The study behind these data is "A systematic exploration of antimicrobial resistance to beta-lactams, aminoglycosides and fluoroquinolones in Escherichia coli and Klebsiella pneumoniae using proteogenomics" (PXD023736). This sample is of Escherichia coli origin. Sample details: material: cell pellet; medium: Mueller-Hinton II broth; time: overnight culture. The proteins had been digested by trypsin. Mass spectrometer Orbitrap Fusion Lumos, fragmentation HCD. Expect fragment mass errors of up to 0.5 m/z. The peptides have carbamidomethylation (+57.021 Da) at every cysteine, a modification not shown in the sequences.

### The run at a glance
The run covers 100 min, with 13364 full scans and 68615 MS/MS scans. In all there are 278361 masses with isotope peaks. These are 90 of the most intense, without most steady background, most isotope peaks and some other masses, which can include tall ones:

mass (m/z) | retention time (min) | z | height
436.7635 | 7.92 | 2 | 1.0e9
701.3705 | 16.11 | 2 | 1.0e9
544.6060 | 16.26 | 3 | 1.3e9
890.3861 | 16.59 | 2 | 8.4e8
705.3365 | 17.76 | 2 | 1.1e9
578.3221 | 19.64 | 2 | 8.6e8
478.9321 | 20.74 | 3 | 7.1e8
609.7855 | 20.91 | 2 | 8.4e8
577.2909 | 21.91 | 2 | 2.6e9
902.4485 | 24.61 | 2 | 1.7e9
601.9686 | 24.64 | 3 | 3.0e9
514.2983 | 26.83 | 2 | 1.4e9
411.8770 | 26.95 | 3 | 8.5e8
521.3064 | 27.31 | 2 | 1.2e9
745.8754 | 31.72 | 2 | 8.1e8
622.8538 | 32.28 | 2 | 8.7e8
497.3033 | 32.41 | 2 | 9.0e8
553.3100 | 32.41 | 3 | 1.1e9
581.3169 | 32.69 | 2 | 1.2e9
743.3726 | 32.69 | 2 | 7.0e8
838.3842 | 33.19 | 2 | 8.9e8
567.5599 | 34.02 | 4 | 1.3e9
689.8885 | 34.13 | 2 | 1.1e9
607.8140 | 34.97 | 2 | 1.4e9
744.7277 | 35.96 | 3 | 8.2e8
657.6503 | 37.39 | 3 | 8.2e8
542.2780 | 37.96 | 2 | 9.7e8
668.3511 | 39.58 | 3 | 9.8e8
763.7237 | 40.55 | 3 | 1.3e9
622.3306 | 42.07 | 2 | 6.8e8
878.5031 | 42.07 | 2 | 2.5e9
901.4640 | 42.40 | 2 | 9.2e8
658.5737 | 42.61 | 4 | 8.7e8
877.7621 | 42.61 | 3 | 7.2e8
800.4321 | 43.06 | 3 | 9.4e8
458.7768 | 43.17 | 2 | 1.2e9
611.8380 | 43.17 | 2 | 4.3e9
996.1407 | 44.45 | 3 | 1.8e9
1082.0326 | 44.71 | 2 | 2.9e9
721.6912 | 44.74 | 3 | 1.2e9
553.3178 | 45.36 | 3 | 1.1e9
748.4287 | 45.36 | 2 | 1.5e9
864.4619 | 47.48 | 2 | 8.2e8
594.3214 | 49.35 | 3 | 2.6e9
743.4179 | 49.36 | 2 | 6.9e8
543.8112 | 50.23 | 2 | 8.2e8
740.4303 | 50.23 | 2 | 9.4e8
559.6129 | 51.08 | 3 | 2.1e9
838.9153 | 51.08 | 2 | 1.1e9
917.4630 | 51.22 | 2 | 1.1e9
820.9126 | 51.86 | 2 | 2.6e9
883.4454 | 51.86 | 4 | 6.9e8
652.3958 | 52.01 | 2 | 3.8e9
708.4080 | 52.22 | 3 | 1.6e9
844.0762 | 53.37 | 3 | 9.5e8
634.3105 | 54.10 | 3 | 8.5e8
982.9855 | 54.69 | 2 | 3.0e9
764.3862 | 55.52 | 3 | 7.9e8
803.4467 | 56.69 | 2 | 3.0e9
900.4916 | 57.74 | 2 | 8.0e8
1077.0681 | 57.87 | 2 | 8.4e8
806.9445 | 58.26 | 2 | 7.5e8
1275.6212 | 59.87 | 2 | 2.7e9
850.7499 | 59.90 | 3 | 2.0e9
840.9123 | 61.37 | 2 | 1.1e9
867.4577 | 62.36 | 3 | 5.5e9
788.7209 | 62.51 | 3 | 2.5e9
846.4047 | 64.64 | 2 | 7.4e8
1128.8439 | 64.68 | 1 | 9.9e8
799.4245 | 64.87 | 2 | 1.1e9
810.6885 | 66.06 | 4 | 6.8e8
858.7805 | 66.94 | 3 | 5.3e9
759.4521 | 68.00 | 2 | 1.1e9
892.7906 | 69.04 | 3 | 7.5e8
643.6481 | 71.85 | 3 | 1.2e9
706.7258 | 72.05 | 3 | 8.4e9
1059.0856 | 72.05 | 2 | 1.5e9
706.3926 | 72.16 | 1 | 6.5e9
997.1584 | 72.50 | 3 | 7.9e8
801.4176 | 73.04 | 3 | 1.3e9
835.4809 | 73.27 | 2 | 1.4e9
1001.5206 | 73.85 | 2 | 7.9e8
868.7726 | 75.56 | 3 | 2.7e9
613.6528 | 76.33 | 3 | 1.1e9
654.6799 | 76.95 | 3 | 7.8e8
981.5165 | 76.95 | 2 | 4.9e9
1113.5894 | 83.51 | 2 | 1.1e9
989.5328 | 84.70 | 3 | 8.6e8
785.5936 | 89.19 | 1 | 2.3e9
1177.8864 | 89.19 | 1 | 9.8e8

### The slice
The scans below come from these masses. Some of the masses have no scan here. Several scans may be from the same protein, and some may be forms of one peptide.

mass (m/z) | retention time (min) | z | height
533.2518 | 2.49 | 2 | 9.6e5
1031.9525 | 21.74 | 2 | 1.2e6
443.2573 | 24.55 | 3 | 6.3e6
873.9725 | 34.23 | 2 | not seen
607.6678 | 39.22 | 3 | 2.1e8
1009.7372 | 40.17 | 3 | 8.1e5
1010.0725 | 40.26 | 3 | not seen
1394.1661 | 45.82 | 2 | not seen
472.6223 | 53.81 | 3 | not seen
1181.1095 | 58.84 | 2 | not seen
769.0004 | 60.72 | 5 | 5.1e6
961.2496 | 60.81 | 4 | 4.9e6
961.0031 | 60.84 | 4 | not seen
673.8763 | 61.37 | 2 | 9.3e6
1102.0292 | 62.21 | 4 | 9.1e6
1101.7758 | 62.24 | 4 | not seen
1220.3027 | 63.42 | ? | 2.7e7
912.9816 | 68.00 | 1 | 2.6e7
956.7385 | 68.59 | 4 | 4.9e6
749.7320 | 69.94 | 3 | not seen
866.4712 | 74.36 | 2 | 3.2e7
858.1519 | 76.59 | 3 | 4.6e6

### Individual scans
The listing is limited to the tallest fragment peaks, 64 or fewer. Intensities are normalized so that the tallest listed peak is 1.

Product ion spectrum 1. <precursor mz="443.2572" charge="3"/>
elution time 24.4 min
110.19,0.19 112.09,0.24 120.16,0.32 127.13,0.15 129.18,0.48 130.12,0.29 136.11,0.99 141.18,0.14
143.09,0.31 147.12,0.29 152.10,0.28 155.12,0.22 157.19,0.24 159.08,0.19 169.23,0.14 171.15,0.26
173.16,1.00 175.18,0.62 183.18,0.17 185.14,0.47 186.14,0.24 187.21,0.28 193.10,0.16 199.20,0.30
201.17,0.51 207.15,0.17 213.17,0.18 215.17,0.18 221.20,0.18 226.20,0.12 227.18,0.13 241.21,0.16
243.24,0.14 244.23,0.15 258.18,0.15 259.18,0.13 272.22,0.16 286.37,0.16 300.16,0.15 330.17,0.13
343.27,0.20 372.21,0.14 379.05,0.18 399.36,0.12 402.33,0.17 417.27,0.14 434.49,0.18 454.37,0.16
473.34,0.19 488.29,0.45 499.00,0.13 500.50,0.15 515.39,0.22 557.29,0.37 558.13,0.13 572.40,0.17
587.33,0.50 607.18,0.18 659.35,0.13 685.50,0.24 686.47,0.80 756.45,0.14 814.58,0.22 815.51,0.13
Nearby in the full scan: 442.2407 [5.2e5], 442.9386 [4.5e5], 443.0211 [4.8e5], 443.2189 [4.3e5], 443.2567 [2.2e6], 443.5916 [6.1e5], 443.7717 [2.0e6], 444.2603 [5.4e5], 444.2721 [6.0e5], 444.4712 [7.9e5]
Annotated peaks: [(175.18, "y1 +R"), (402.33, "y3 +VK"), (515.39, "y4 +I"), (685.50, "y6 +GL"), (343.27, "y6^2"), (756.45, "y7 +A"), (379.05, "y7^2"), (201.17, "b2 +EA"), (572.40, "b5 +IEE"), (157.19, "y1-H2O"), (183.18, "b2-H2O"), (173.16, "a2")]
Best hit: EAIEEAGLIVKR
P(correct): 0.99
Protein: ADP-ribose pyrophosphatase (nudF, P83843)

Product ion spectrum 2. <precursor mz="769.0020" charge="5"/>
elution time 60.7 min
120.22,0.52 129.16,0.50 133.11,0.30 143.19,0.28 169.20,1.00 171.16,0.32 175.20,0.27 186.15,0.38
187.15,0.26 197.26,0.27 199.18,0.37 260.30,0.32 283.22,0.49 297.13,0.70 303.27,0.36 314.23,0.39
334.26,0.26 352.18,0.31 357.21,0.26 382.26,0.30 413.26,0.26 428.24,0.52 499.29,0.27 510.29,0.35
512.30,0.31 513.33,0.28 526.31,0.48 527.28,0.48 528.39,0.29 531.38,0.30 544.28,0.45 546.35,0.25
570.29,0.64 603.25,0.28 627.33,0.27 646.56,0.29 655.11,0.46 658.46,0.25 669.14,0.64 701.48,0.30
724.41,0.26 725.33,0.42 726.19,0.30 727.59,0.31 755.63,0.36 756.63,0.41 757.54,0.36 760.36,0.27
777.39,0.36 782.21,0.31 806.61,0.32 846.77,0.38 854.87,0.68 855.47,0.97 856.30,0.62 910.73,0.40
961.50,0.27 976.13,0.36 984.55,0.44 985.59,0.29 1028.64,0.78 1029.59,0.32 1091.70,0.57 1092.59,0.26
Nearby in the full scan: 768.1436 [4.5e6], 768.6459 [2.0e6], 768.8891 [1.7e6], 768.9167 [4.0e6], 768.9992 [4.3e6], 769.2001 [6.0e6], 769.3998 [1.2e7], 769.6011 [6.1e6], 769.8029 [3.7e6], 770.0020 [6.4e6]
Annotated peaks: [(260.30, "y2 +IK"), (510.29, "y4 +HI"), (976.13, "y17^2"), (186.15, "b2 +QG"), (314.23, "b3 +Q"), (544.28, "b5 +MV"), (724.41, "b13^2"), (129.16, "y1-H2O"), (120.22, "imm F")]
Best hit: QGQMVPAFDKVVFSCPVLEPTGPLHTQFGYHIIK
P(correct): 0.90
Protein: Peptidyl-prolyl cis-trans isomerase C (ppiC, P0A9L7)

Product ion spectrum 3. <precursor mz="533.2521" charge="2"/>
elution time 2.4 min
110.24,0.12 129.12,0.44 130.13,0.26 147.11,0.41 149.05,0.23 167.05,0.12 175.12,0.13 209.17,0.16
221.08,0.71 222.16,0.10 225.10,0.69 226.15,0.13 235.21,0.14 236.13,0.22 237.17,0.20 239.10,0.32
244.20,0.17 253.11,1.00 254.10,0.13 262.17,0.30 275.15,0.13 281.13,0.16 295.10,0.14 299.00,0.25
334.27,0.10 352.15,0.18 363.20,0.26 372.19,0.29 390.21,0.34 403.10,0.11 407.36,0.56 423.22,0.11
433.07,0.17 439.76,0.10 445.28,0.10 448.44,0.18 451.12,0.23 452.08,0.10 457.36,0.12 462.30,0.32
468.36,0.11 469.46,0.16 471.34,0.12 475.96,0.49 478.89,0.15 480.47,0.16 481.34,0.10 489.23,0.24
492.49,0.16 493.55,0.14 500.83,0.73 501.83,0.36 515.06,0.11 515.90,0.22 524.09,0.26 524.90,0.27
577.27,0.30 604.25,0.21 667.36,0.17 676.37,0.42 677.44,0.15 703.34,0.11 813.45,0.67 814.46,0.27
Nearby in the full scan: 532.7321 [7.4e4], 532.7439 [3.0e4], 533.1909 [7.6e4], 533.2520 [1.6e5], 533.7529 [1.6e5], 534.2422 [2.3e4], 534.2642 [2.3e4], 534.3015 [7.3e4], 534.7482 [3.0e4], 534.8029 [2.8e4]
Annotated peaks: [(147.11, "y1 +K"), (262.17, "y2 +D"), (363.20, "y3 +T"), (462.30, "y4 +V"), (577.27, "y5 +D"), (676.37, "y6 +V"), (813.45, "y7 +H"), (407.36, "y7^2"), (475.96, "y8^2 +H"), (253.11, "b2 +DH"), (390.21, "b3 +H"), (489.23, "b4 +V"), (604.25, "b5 +D"), (703.34, "b6 +V"), (129.12, "y1-H2O"), (445.28, "y4-NH3"), (372.19, "b3-H2O"), (225.10, "a2"), (677.44, "y6 isotope"), (814.46, "y7 isotope")]
Best hit: DHHVDVTDK
P(correct): 0.99
Protein: a variant or close relative of Alcohol dehydrogenase, propanol-preferring (adhP, P39451)

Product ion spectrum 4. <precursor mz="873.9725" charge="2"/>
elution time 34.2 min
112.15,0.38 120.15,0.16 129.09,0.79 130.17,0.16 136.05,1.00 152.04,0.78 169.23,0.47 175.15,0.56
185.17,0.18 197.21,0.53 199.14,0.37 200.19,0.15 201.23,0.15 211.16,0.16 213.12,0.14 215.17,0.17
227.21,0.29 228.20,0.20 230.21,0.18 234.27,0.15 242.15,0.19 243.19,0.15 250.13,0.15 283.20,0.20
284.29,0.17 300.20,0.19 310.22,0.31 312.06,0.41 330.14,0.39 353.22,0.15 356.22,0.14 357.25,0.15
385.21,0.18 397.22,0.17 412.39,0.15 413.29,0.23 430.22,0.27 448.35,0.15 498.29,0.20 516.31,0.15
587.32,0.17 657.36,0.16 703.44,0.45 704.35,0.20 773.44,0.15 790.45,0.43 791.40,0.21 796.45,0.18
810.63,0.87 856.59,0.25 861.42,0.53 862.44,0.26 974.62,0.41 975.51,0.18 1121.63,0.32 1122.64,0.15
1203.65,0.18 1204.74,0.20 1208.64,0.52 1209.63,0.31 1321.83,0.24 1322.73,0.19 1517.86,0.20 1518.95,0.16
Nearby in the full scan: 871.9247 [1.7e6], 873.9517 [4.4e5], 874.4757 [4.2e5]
Annotated peaks: [(175.15, "y1 +R"), (703.44, "y7"), (790.45, "y8 +S"), (861.42, "y9 +A"), (974.62, "y10 +L"), (1121.63, "y11 +F"), (1208.64, "y12 +S"), (1321.83, "y13 +L"), (1517.86, "y15 +PV"), (230.21, "b2 +TK"), (213.12, "b2-NH3"), (310.22, "b3-NH3"), (773.44, "b7 or y8-NH3"), (120.15, "imm F"), (704.35, "y7 isotope"), (791.40, "y8 isotope"), (862.44, "y9 isotope"), (975.51, "y10 isotope"), (1122.64, "y11 isotope"), (1209.63, "y12 isotope"), (1322.73, "y13 isotope"), (1518.95, "y15 isotope")]
Best hit: TKPVLSFLASPGGTSER
P(correct): 0.98
Protein: ADP-ribose pyrophosphatase (nudF, P83843)

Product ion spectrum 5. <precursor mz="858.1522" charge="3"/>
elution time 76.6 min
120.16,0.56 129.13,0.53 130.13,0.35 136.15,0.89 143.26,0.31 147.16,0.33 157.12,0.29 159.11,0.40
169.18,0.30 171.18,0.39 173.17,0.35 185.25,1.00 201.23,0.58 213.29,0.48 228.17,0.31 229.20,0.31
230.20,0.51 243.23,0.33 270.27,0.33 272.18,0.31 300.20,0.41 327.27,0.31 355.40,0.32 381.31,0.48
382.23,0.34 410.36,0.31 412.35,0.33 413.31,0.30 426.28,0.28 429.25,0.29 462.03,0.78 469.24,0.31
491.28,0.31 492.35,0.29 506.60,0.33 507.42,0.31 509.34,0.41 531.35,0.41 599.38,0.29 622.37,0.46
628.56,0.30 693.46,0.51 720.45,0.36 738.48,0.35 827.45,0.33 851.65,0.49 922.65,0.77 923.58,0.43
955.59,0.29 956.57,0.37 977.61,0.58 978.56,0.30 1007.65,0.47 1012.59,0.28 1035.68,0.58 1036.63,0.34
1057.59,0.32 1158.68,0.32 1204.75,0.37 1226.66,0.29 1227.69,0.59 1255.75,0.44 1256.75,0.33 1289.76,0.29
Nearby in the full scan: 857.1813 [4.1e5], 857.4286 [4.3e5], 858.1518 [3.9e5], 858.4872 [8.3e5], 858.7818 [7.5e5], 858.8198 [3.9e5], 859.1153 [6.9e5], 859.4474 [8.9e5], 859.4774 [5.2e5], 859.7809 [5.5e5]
Annotated peaks: [(147.16, "y1 +K"), (381.31, "y3 +YA"), (509.34, "y4 +Q"), (622.37, "y5 +L"), (693.46, "y6 +A"), (977.61, "y9 +GNL"), (1204.75, "y12 +GGL"), (270.27, "b2 +IR"), (738.48, "b6"), (851.65, "b7 +I"), (426.28, "b7^2"), (922.65, "b8 +A"), (462.03, "b8^2"), (1035.68, "b9 +I"), (1255.75, "b11 +YG"), (628.56, "b11^2"), (129.13, "y1-H2O"), (491.28, "y4-H2O"), (720.45, "b6-H2O"), (136.15, "imm Y"), (159.11, "imm W"), (923.58, "b8 isotope"), (978.56, "y9 isotope"), (1036.63, "b9 isotope"), (1256.75, "b11 isotope")]
Best hit: IRPGQWIAIYGLGGLGNLALQYAK
P(correct): 0.99
Protein: Alcohol dehydrogenase, propanol-preferring (adhP, P39451)

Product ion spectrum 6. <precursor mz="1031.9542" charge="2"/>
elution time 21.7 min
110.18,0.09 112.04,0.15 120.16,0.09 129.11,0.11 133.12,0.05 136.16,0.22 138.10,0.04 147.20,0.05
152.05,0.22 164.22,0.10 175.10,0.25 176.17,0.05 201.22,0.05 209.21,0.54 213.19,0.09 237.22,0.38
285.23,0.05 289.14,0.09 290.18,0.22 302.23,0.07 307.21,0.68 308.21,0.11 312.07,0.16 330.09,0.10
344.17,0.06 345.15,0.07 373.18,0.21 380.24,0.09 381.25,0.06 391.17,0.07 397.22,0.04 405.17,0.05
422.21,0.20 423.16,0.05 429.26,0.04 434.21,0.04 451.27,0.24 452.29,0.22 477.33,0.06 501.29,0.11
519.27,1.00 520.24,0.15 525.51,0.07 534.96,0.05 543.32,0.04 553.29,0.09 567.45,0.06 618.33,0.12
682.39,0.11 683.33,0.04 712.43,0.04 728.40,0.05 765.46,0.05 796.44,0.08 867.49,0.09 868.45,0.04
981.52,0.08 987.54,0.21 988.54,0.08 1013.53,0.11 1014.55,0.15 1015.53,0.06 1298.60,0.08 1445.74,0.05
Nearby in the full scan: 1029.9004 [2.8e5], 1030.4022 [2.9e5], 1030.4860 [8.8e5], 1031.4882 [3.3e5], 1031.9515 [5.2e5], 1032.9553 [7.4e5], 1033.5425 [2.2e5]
Annotated peaks: [(147.20, "y1 +K"), (307.21, "y2 +C"), (519.27, "y4 +PD"), (618.33, "y5 +V"), (765.46, "y6 +F"), (237.22, "b2 +HV"), (308.21, "b3 +A"), (553.29, "b5 +NM"), (682.39, "b6 +E"), (796.44, "b7 +N"), (867.49, "b8 +A"), (981.52, "b9 +N"), (534.96, "b10^2 +S"), (1298.60, "b12 +TE"), (1445.74, "b13 +F"), (129.11, "y1-H2O"), (289.14, "y2-H2O"), (501.29, "y4-H2O"), (209.21, "a2"), (290.18, "b3-H2O or y2-NH3"), (422.21, "y3 or b4"), (120.16, "imm F"), (520.24, "y4 isotope"), (683.33, "b6 isotope"), (868.45, "b8 isotope")]
Best hit: HVANMENANSTEFVPDCK
P(correct): 0.99
Protein: CTP synthase (pyrG, P0A7E7)

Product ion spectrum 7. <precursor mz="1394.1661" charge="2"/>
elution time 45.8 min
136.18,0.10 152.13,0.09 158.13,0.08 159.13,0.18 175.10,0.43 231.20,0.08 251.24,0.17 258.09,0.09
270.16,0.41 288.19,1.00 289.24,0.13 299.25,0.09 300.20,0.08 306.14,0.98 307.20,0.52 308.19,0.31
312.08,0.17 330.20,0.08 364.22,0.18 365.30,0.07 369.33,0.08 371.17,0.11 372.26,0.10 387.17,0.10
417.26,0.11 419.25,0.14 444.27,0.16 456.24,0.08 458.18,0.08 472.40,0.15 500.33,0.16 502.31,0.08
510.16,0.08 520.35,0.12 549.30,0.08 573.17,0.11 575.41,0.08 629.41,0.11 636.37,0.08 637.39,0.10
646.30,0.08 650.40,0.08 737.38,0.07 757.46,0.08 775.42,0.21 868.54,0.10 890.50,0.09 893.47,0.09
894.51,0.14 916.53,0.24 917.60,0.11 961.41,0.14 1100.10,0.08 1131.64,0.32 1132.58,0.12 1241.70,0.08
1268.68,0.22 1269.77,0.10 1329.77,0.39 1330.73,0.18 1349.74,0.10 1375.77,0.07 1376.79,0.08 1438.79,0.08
Annotated peaks: [(646.30, "y5"), (775.42, "y6 +E"), (961.41, "y8 +AD"), (1131.64, "y10 +GL"), (1268.68, "y11 +H"), (1438.79, "y13 +GI"), (419.25, "b4"), (575.41, "b6 +VG"), (1349.74, "b14"), (158.13, "y1-NH3"), (629.41, "y5-NH3"), (757.46, "y6-H2O"), (500.33, "b5-H2O"), (175.10, "y1 or b2"), (270.16, "b3-H2O or y2-H2O"), (288.19, "y2 or b3"), (890.50, "y7 or a9"), (1241.70, "y24-H2O^2 or b25-H2O^2"), (1132.58, "y10 isotope"), (1269.77, "y11 isotope")]
Best hit: SSIMVGEVDATTASGIHGLADENEDIR
P(correct): 0.90
Protein: ADP-ribose pyrophosphatase (nudF, P83843)

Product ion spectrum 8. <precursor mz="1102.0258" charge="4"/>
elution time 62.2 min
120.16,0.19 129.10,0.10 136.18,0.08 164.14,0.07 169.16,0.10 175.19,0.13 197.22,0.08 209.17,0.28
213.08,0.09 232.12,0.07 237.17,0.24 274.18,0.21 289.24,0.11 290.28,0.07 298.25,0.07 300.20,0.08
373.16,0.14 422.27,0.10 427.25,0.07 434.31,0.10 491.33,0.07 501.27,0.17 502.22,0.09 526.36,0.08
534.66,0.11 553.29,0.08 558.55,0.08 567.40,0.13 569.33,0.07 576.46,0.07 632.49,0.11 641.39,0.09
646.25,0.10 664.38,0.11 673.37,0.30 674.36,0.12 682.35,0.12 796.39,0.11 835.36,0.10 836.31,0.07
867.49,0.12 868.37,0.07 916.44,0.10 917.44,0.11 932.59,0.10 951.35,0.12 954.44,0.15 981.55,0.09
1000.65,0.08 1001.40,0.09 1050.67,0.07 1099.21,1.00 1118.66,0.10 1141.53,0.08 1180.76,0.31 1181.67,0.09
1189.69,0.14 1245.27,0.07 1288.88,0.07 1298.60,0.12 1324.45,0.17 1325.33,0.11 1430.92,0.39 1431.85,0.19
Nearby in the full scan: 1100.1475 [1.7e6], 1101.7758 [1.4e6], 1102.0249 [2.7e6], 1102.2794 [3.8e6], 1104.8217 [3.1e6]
Annotated peaks: [(175.19, "y1 +R"), (274.18, "y2 +V"), (673.37, "y6"), (917.44, "y8 +EN[Deamidated]"), (1050.67, "y18^2"), (1099.21, "y19^2 +P"), (1180.76, "y20^2 +Y"), (1430.92, "y24^2"), (954.44, "y24^3"), (237.17, "b2 +HV"), (422.27, "b4 +AN"), (553.29, "b5 +M"), (682.35, "b6 +E"), (796.39, "b7 +N"), (867.49, "b8 +A"), (434.31, "b8^2"), (981.55, "b9 +N"), (491.33, "b9^2"), (1298.60, "b12 +STE"), (835.36, "b22^3"), (664.38, "b6-H2O"), (209.17, "a2"), (1141.53, "a11"), (120.16, "imm F"), (136.18, "imm Y"), (674.36, "y6 isotope"), (868.37, "b8 isotope")]
Best hit: HVANMENANSTEFVPDCKYPVVALITEWRDEN[Deamidated]GNVEVR picked at isotope +1
P(correct): 0.75
Alternatives: HVANMENANSTEFVPDCKYPVVALITEWRDENGN[Deamidated]VEVR picked at isotope +1 (prob. 0.10)
Protein: CTP synthase (pyrG, P0A7E7)

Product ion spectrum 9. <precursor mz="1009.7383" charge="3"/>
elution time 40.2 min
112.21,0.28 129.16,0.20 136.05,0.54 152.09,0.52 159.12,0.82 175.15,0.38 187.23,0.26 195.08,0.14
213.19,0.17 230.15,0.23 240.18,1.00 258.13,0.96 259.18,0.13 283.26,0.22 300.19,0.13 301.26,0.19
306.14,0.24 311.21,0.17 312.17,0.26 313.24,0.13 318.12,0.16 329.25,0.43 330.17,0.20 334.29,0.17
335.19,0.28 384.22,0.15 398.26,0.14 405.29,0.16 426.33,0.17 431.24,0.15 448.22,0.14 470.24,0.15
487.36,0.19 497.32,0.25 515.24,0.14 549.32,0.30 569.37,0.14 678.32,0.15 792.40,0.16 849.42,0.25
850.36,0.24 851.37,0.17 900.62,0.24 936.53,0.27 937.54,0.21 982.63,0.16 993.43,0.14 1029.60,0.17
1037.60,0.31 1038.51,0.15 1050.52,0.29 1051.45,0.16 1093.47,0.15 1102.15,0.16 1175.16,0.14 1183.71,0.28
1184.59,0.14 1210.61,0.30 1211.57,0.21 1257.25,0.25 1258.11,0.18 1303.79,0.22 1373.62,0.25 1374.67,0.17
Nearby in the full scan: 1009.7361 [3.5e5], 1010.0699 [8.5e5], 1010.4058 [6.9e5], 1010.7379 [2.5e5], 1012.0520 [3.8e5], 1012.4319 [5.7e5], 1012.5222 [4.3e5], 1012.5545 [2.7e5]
Annotated peaks: [(175.15, "y1 +R"), (335.19, "y2 +C"), (448.22, "y3 +L"), (549.32, "y4 +T"), (678.32, "y5 +E"), (792.40, "y6 +N"), (849.42, "y7 +G"), (936.53, "y8 +S"), (1050.52, "y9 +N"), (1210.61, "y10 +C"), (1373.62, "y11 +Y"), (1037.60, "y17^2"), (1102.15, "y18^2 +E"), (1183.71, "y19^2 +Y"), (1257.25, "y20^2 +F"), (258.13, "b3 +ASV"), (329.25, "b4 +A"), (515.24, "b5 +W"), (318.12, "y2-NH3"), (431.24, "y3-NH3"), (240.18, "b3-H2O"), (311.21, "b4-H2O"), (497.32, "b5-H2O"), (993.43, "b9-H2O"), (230.15, "a3"), (301.26, "a4"), (487.36, "a5"), (136.05, "imm Y"), (937.54, "y8 isotope"), (1051.45, "y9 isotope"), (1211.57, "y10 isotope"), (1374.67, "y11 isotope")]
Best hit: ASVAWFYEGCGHCEYCNSGNETLCR
P(correct): 0.99
Protein: Alcohol dehydrogenase, propanol-preferring (adhP, P39451)

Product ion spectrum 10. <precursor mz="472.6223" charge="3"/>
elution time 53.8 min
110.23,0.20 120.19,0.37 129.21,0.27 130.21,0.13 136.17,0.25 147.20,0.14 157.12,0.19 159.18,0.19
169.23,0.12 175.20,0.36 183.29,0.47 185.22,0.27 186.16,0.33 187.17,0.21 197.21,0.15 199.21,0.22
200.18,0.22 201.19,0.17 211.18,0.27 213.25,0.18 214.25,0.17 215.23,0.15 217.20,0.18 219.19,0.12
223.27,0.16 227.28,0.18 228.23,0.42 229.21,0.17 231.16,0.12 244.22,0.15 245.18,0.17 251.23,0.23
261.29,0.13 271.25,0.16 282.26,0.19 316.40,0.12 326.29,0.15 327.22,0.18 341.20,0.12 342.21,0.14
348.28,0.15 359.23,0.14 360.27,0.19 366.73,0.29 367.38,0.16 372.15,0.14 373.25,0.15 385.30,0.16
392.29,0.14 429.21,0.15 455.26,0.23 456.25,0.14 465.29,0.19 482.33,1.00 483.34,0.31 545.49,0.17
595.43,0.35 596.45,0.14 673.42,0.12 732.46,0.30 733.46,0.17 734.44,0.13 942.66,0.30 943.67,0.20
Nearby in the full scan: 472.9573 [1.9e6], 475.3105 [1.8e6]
Annotated peaks: [(175.20, "y1 +R"), (385.30, "y3 +PL"), (482.33, "y4 +P"), (595.43, "y5 +L"), (732.46, "y6 +H"), (366.73, "y6^2"), (942.66, "y8 +PI"), (545.49, "y9^2 +F"), (228.23, "b2 +LN"), (327.22, "b3 +V"), (157.12, "y1-H2O"), (271.25, "y2-NH3"), (465.29, "y4-NH3"), (211.18, "b2-NH3"), (200.18, "a2"), (110.23, "imm H"), (120.19, "imm F"), (483.34, "y4 isotope"), (596.45, "y5 isotope"), (733.46, "y6 isotope"), (943.67, "y8 isotope")]
Best hit: LNVFPIHLPPLR
P(correct): 0.99
Protein: Formate hydrogenlyase transcriptional activator FhlA (fhlA, P19323)

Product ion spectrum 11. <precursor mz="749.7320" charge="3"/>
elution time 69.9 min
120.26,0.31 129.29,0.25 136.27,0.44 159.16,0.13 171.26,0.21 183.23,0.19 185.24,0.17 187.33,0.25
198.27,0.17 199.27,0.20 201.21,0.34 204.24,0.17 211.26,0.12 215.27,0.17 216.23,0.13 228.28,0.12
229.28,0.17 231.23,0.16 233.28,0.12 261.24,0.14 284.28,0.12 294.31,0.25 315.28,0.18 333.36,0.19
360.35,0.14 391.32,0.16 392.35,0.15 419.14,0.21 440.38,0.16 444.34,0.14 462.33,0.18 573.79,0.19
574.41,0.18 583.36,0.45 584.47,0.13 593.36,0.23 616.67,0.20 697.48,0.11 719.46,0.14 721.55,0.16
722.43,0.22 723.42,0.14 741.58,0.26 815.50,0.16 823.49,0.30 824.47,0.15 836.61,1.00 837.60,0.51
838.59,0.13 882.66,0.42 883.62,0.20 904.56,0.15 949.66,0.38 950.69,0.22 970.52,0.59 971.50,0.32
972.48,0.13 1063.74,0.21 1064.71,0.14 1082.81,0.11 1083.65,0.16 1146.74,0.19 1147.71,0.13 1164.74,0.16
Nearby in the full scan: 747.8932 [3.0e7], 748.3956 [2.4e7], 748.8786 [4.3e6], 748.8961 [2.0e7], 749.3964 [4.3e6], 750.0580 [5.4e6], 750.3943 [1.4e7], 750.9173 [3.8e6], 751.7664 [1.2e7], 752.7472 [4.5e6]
Annotated peaks: [(204.24, "y2 +GK"), (333.36, "y3 +E"), (462.33, "y4 +E"), (593.36, "y5 +M"), (722.43, "y6 +E"), (823.49, "y7 +T"), (970.52, "y8 +F"), (1083.65, "y9 +I"), (904.56, "y16^2"), (171.26, "b2 +VA"), (284.28, "b3 +L"), (440.38, "b4 +R"), (721.55, "b7 +PLA"), (836.61, "b8 +D"), (419.14, "b8^2"), (949.66, "b9 +I"), (1063.74, "b10 +N"), (1164.74, "b11 +T"), (315.28, "y3-H2O"), (444.34, "y4-H2O"), (1146.74, "b11-H2O"), (120.26, "imm F"), (824.47, "y7 isotope"), (837.60, "b8 isotope"), (950.69, "b9 isotope"), (971.50, "y8 isotope"), (1064.71, "b10 isotope"), (1147.71, "b11-H2O isotope")]
Best hit: VALRPLADINTIFTEMEEGK
P(correct): 0.99
Protein: Alcohol dehydrogenase, propanol-preferring (adhP, P39451)

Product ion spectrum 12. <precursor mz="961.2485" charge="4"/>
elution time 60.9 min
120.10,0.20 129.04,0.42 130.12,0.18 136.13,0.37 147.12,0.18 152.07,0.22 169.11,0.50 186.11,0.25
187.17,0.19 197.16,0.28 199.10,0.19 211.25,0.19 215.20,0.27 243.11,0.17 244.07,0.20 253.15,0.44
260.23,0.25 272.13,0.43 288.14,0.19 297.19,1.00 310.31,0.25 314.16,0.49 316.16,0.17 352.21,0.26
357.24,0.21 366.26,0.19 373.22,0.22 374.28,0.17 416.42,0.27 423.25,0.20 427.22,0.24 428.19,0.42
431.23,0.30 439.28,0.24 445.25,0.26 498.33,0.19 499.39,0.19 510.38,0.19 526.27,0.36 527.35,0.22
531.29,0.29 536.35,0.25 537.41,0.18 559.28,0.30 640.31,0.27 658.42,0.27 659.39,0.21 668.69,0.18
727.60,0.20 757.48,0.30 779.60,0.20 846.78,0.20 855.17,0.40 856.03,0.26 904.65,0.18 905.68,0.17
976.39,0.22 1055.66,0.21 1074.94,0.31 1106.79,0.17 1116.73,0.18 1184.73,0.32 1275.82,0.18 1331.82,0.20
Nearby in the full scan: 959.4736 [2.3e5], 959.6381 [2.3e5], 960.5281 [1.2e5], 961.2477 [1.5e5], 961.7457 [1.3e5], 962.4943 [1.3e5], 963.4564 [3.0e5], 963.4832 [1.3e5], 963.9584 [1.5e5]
Annotated peaks: [(147.12, "y1 +K"), (260.23, "y2 +I"), (373.22, "y3 +I"), (510.38, "y4 +H"), (439.28, "y7^2 +FGY"), (727.60, "y12^2"), (855.17, "y15^2 +PTG"), (976.39, "y17^2 +LE"), (186.11, "b2 +QG"), (314.16, "b3 +Q"), (445.25, "b4 +M"), (129.04, "y1-H2O"), (243.11, "y2-NH3"), (169.11, "b2-NH3"), (297.19, "b3-NH3"), (427.22, "b4-H2O"), (428.19, "b4-NH3"), (526.27, "b5-H2O"), (1106.79, "y9 or b20-H2O^2"), (120.10, "imm F"), (136.13, "imm Y")]
Best hit: QGQMVPAFDKVVFSCPVLEPTGPLHTQFGYHIIK picked at isotope +1
P(correct): 0.90
Protein: Peptidyl-prolyl cis-trans isomerase C (ppiC, P0A9L7)

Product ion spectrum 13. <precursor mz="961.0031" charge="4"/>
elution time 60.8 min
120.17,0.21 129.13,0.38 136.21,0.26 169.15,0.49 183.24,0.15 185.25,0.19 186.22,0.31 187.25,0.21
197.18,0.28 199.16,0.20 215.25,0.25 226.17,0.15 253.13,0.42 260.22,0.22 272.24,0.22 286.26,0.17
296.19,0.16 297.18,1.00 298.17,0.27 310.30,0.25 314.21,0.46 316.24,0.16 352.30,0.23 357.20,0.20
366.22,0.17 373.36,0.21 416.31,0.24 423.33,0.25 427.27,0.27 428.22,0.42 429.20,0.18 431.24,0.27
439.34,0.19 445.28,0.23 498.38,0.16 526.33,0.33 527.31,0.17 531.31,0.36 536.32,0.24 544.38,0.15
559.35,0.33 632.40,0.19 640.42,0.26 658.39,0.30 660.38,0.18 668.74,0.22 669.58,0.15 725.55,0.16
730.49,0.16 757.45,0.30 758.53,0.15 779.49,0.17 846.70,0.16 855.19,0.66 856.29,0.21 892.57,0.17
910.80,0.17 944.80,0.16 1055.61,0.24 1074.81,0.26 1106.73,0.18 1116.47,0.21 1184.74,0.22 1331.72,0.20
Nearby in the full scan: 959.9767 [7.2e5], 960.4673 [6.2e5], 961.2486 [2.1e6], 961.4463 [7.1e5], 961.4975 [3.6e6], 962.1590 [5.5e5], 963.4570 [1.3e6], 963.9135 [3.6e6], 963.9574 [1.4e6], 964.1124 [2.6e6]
The same neutral mass as scan 2, in a different charge state and at about the same time. Shared peaks include scan 2's b2, b3, b5 and y2.
Annotated peaks: [(260.22, "y2 +IK"), (373.36, "y3 +I"), (730.49, "y6 +GYH"), (439.34, "y7^2 +F"), (855.19, "y15^2"), (186.22, "b2 +QG"), (314.21, "b3 +Q"), (445.28, "b4 +M"), (544.38, "b5 +V"), (129.13, "y1-H2O"), (169.15, "b2-NH3"), (296.19, "b3-H2O"), (297.18, "b3-NH3"), (427.27, "b4-H2O"), (428.22, "b4-NH3"), (526.33, "b5-H2O"), (286.26, "a3"), (1106.73, "y9 or b20-H2O^2"), (120.17, "imm F"), (136.21, "imm Y")]
Best hit: QGQMVPAFDKVVFSCPVLEPTGPLHTQFGYHIIK
P(correct): 0.90
Protein: Peptidyl-prolyl cis-trans isomerase C (ppiC, P0A9L7)

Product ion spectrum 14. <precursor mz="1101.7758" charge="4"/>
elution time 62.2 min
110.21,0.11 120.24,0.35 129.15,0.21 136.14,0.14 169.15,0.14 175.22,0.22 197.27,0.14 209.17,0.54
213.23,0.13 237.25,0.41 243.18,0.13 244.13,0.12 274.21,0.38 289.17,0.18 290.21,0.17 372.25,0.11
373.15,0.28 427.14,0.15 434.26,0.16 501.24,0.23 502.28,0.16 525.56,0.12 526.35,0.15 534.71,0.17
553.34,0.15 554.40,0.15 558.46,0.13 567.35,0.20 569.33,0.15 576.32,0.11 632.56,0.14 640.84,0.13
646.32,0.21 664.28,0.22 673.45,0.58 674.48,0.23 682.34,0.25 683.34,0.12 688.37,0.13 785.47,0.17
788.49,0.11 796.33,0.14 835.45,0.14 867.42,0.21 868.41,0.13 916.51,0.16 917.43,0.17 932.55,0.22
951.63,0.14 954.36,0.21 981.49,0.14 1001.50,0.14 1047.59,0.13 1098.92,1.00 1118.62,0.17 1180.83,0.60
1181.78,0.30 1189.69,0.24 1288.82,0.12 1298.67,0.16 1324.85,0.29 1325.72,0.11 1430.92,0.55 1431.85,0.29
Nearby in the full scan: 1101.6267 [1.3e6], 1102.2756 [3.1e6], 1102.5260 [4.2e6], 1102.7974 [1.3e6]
Relative to scan 6, the neutral mass is about 2341.18 Da heavier. Recurring here: scan 6's b2, b5, b6, b7, b8, b9, b10^2 and b12.
Annotated peaks: [(175.22, "y1 +R"), (274.21, "y2 +V"), (673.45, "y6"), (788.49, "y7 +N[Deamidated]"), (917.43, "y8 +E"), (951.63, "y16^2"), (1098.92, "y19^2 +PVV"), (1180.83, "y20^2 +Y"), (1324.85, "y22^2 +CK"), (1430.92, "y24^2 +PD"), (954.36, "y24^3"), (237.25, "b2 +HV"), (553.34, "b5 +ANM"), (682.34, "b6 +E"), (796.33, "b7 +N"), (867.42, "b8 +A"), (434.26, "b8^2"), (981.49, "b9 +N"), (534.71, "b10^2 +S"), (1298.67, "b12 +TE"), (835.45, "b22^3"), (664.28, "b6-H2O"), (209.17, "a2"), (120.24, "imm F"), (136.14, "imm Y"), (674.48, "y6 isotope"), (683.34, "b6 isotope"), (868.41, "b8 isotope")]
Best hit: HVANMENANSTEFVPDCKYPVVALITEWRDEN[Deamidated]GNVEVR
P(correct): 0.90
Alternatives: HVANMENANSTEFVPDCKYPVVALITEWRDENGN[Deamidated]VEVR (prob. 0.05)
Localization is not certain.
Protein: CTP synthase (pyrG, P0A7E7)

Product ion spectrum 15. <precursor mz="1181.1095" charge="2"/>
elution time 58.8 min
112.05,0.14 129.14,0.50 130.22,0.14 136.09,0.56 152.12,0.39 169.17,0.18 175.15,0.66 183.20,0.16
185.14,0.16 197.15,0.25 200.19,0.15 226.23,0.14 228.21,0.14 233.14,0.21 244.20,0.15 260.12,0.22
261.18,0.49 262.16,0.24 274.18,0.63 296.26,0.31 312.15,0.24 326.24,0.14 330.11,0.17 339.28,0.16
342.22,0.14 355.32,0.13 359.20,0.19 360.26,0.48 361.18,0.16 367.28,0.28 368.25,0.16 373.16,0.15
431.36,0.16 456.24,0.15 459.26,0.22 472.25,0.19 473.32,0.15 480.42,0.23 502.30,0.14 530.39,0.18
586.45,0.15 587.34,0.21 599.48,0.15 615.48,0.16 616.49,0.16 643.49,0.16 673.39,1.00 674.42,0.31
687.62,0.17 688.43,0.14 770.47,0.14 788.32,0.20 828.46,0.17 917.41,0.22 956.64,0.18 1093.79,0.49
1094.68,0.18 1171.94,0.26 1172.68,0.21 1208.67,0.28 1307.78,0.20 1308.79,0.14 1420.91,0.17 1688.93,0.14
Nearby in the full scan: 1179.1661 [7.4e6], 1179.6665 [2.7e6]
Annotated peaks: [(175.15, "y1 +R"), (274.18, "y2 +V"), (502.30, "y4 +VE"), (616.49, "y5 +N"), (673.39, "y6 +G"), (788.32, "y7 +N[Deamidated]"), (917.41, "y8 +E"), (261.18, "b2 +YP"), (360.26, "b3 +V"), (459.26, "b4 +V"), (530.39, "b5 +A"), (643.49, "b6 +L"), (1172.68, "b10"), (1093.79, "b19^2"), (770.47, "y7-H2O"), (342.22, "b3-H2O"), (233.14, "a2"), (431.36, "a4"), (615.48, "a6"), (1171.94, "p-H2O^2"), (361.18, "b3 isotope"), (674.42, "y6 isotope")]
Best hit: YPVVALITEWRDEN[Deamidated]GNVEVR picked at isotope +1
P(correct): 0.80
Alternatives: YPVVALITEWRDENGNVEVR picked at isotope +2 (prob. 0.05)
The 1 Da shift has two readings: isotope or deamidation.
Protein: CTP synthase (pyrG, P0A7E7)

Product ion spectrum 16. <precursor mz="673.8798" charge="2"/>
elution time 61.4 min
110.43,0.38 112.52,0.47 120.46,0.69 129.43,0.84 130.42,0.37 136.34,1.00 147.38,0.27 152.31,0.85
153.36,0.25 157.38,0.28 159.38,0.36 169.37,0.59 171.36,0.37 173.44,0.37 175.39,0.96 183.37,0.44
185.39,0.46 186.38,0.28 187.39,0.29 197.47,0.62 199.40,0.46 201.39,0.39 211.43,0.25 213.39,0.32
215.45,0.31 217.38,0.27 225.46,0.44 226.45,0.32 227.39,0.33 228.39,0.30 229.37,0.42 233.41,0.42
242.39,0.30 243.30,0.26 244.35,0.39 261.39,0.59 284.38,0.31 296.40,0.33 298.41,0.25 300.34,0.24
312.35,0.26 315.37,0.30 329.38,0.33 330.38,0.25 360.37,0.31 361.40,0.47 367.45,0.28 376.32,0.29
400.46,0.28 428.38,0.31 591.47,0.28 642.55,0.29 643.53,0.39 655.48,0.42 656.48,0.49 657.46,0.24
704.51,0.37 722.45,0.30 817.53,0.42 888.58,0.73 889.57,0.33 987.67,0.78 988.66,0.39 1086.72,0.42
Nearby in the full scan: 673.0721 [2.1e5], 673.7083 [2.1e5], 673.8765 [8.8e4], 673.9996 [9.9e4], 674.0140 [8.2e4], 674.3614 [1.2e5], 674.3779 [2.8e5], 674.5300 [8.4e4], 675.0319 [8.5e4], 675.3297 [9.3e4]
Annotated peaks: [(361.40, "y2 +WR"), (591.47, "y4 +TE"), (704.51, "y5 +I"), (817.53, "y6 +L"), (888.58, "y7 +A"), (987.67, "y8 +V"), (1086.72, "y9 +V"), (360.37, "b3 +YPV"), (643.53, "b6 +VAL"), (400.46, "y6-H2O^2"), (889.57, "y7 isotope"), (988.66, "y8 isotope")]
Best hit: YPVVALITEWR
P(correct): 0.99
Protein: CTP synthase (pyrG, P0A7E7)

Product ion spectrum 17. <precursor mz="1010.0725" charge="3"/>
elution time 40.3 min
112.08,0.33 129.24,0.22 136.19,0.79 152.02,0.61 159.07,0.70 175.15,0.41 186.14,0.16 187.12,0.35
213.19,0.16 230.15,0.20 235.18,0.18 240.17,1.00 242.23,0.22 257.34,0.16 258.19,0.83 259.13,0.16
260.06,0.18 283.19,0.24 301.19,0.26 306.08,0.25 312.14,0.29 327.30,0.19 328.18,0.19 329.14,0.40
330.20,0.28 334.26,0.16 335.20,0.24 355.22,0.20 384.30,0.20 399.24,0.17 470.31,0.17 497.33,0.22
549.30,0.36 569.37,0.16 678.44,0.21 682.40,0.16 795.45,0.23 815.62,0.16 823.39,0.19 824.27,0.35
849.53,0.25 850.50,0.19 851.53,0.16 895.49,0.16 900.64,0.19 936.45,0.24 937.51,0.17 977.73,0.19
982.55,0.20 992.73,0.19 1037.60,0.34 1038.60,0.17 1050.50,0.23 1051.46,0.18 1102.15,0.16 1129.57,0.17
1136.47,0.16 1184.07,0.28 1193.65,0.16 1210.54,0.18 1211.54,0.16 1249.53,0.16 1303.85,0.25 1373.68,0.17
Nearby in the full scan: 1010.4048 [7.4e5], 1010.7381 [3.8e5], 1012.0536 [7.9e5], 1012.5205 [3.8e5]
Annotated peaks: [(175.15, "y1 +R"), (335.20, "y2 +C"), (549.30, "y4 +TL"), (678.44, "y5 +E"), (849.53, "y7 +GN"), (936.45, "y8 +S"), (1050.50, "y9 +N"), (1210.54, "y10 +C"), (1373.68, "y11 +Y"), (1037.60, "y17^2"), (1102.15, "y18^2 +E"), (258.19, "b3 +ASV"), (329.14, "b4 +A"), (240.17, "b3-H2O"), (497.33, "b5-H2O"), (230.15, "a3"), (301.19, "a4"), (136.19, "imm Y"), (937.51, "y8 isotope"), (1051.46, "y9 isotope"), (1211.54, "y10 isotope")]
Best hit: ASVAWFYEGCGHCEYCNSGNETLCR picked at isotope +1
P(correct): 0.85
Protein: Alcohol dehydrogenase, propanol-preferring (adhP, P39451)

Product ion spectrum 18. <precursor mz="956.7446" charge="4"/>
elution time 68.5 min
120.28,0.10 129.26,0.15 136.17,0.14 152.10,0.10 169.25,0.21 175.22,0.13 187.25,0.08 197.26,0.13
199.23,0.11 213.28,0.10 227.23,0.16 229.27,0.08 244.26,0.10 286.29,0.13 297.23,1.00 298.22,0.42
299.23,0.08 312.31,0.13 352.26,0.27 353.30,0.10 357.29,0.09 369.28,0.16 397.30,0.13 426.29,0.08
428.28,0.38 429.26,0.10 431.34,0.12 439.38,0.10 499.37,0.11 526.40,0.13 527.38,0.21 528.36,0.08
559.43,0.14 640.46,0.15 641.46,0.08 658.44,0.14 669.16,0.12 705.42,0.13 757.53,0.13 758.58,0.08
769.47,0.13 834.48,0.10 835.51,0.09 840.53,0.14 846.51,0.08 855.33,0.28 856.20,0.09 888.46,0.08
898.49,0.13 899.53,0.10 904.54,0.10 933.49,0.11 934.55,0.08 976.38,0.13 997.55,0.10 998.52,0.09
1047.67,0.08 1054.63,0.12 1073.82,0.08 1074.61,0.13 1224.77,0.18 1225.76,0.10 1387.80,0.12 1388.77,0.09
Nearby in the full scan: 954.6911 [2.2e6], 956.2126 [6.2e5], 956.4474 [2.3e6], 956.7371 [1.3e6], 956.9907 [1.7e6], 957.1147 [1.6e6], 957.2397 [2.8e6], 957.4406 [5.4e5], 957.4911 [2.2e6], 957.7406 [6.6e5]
Compared with scan 2, the neutral mass is about 17.02 Da lighter. The peaks in common include scan 2's y17^2. Shifted by that mass: scan 2's b2 to 169.25, b3 to 297.23, b5 to 527.38.
Annotated peaks: [(187.25, "y3^2 +IIK"), (439.38, "y7^2"), (855.33, "y15^2"), (976.38, "y17^2 +LE"), (169.25, "b2 +[Gln->pyro-Glu]-QG"), (297.23, "b3 +Q"), (428.28, "b4 +M"), (527.38, "b5 +V"), (129.26, "y1-H2O"), (152.10, "b2-NH3"), (499.37, "a5"), (120.28, "imm F"), (136.17, "imm Y"), (429.26, "b4 isotope"), (528.36, "b5 isotope")]
Best hit: [Gln->pyro-Glu]-QGQMVPAFDKVVFSCPVLEPTGPLHTQFGYHIIK
P(correct): 0.90
Protein: Peptidyl-prolyl cis-trans isomerase C (ppiC, P0A9L7)

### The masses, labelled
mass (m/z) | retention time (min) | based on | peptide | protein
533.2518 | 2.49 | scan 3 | DHHVDVTDK | a variant or close relative of adhP
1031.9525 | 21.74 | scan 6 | HVANMENANSTEFVPDCK | pyrG
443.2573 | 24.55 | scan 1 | EAIEEAGLIVKR | nudF
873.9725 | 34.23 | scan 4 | TKPVLSFLASPGGTSER | nudF
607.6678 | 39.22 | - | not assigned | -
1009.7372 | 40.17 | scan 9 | ASVAWFYEGCGHCEYCNSGNETLCR | adhP
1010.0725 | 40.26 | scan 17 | ASVAWFYEGCGHCEYCNSGNETLCR picked at isotope +1 | adhP
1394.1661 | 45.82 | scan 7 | SSIMVGEVDATTASGIHGLADENEDIR | nudF
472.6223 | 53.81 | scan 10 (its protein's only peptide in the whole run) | LNVFPIHLPPLR | fhlA (rests on one peptide)
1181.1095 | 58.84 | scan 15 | YPVVALITEWRDEN[Deamidated]GNVEVR picked at isotope +1 (uncertain) | pyrG
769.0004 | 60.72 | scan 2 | QGQMVPAFDKVVFSCPVLEPTGPLHTQFGYHIIK | ppiC
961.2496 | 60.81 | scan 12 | QGQMVPAFDKVVFSCPVLEPTGPLHTQFGYHIIK picked at isotope +1 | ppiC
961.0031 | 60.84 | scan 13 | QGQMVPAFDKVVFSCPVLEPTGPLHTQFGYHIIK | ppiC
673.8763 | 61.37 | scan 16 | YPVVALITEWR | pyrG
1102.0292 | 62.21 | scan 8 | HVANMENANSTEFVPDCKYPVVALITEWRDEN[Deamidated]GNVEVR picked at isotope +1 (uncertain) | pyrG
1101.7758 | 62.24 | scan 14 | HVANMENANSTEFVPDCKYPVVALITEWRDEN[Deamidated]GNVEVR (site uncertain) | pyrG
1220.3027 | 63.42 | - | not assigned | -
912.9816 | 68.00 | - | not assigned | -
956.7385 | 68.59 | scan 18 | [Gln->pyro-Glu]-QGQMVPAFDKVVFSCPVLEPTGPLHTQFGYHIIK | ppiC
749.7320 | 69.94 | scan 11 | VALRPLADINTIFTEMEEGK | adhP
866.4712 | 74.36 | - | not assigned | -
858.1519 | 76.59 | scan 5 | IRPGQWIAIYGLGGLGNLALQYAK | adhP

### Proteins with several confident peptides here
- Scans 1, 4 and 7: 3 peptides of ADP-ribose pyrophosphatase (nudF, P83843). These scans cover residues 112-167 of its 209 residues.
- Scans 3, 5, 9, 11 and 17: 4 peptides of Alcohol dehydrogenase, propanol-preferring (adhP, P39451) or of its close relatives.
- Scans 6, 8, 14, 15 and 16: 4 peptides of CTP synthase (pyrG, P0A7E7). These scans cover residues 392-429 of its 545 residues.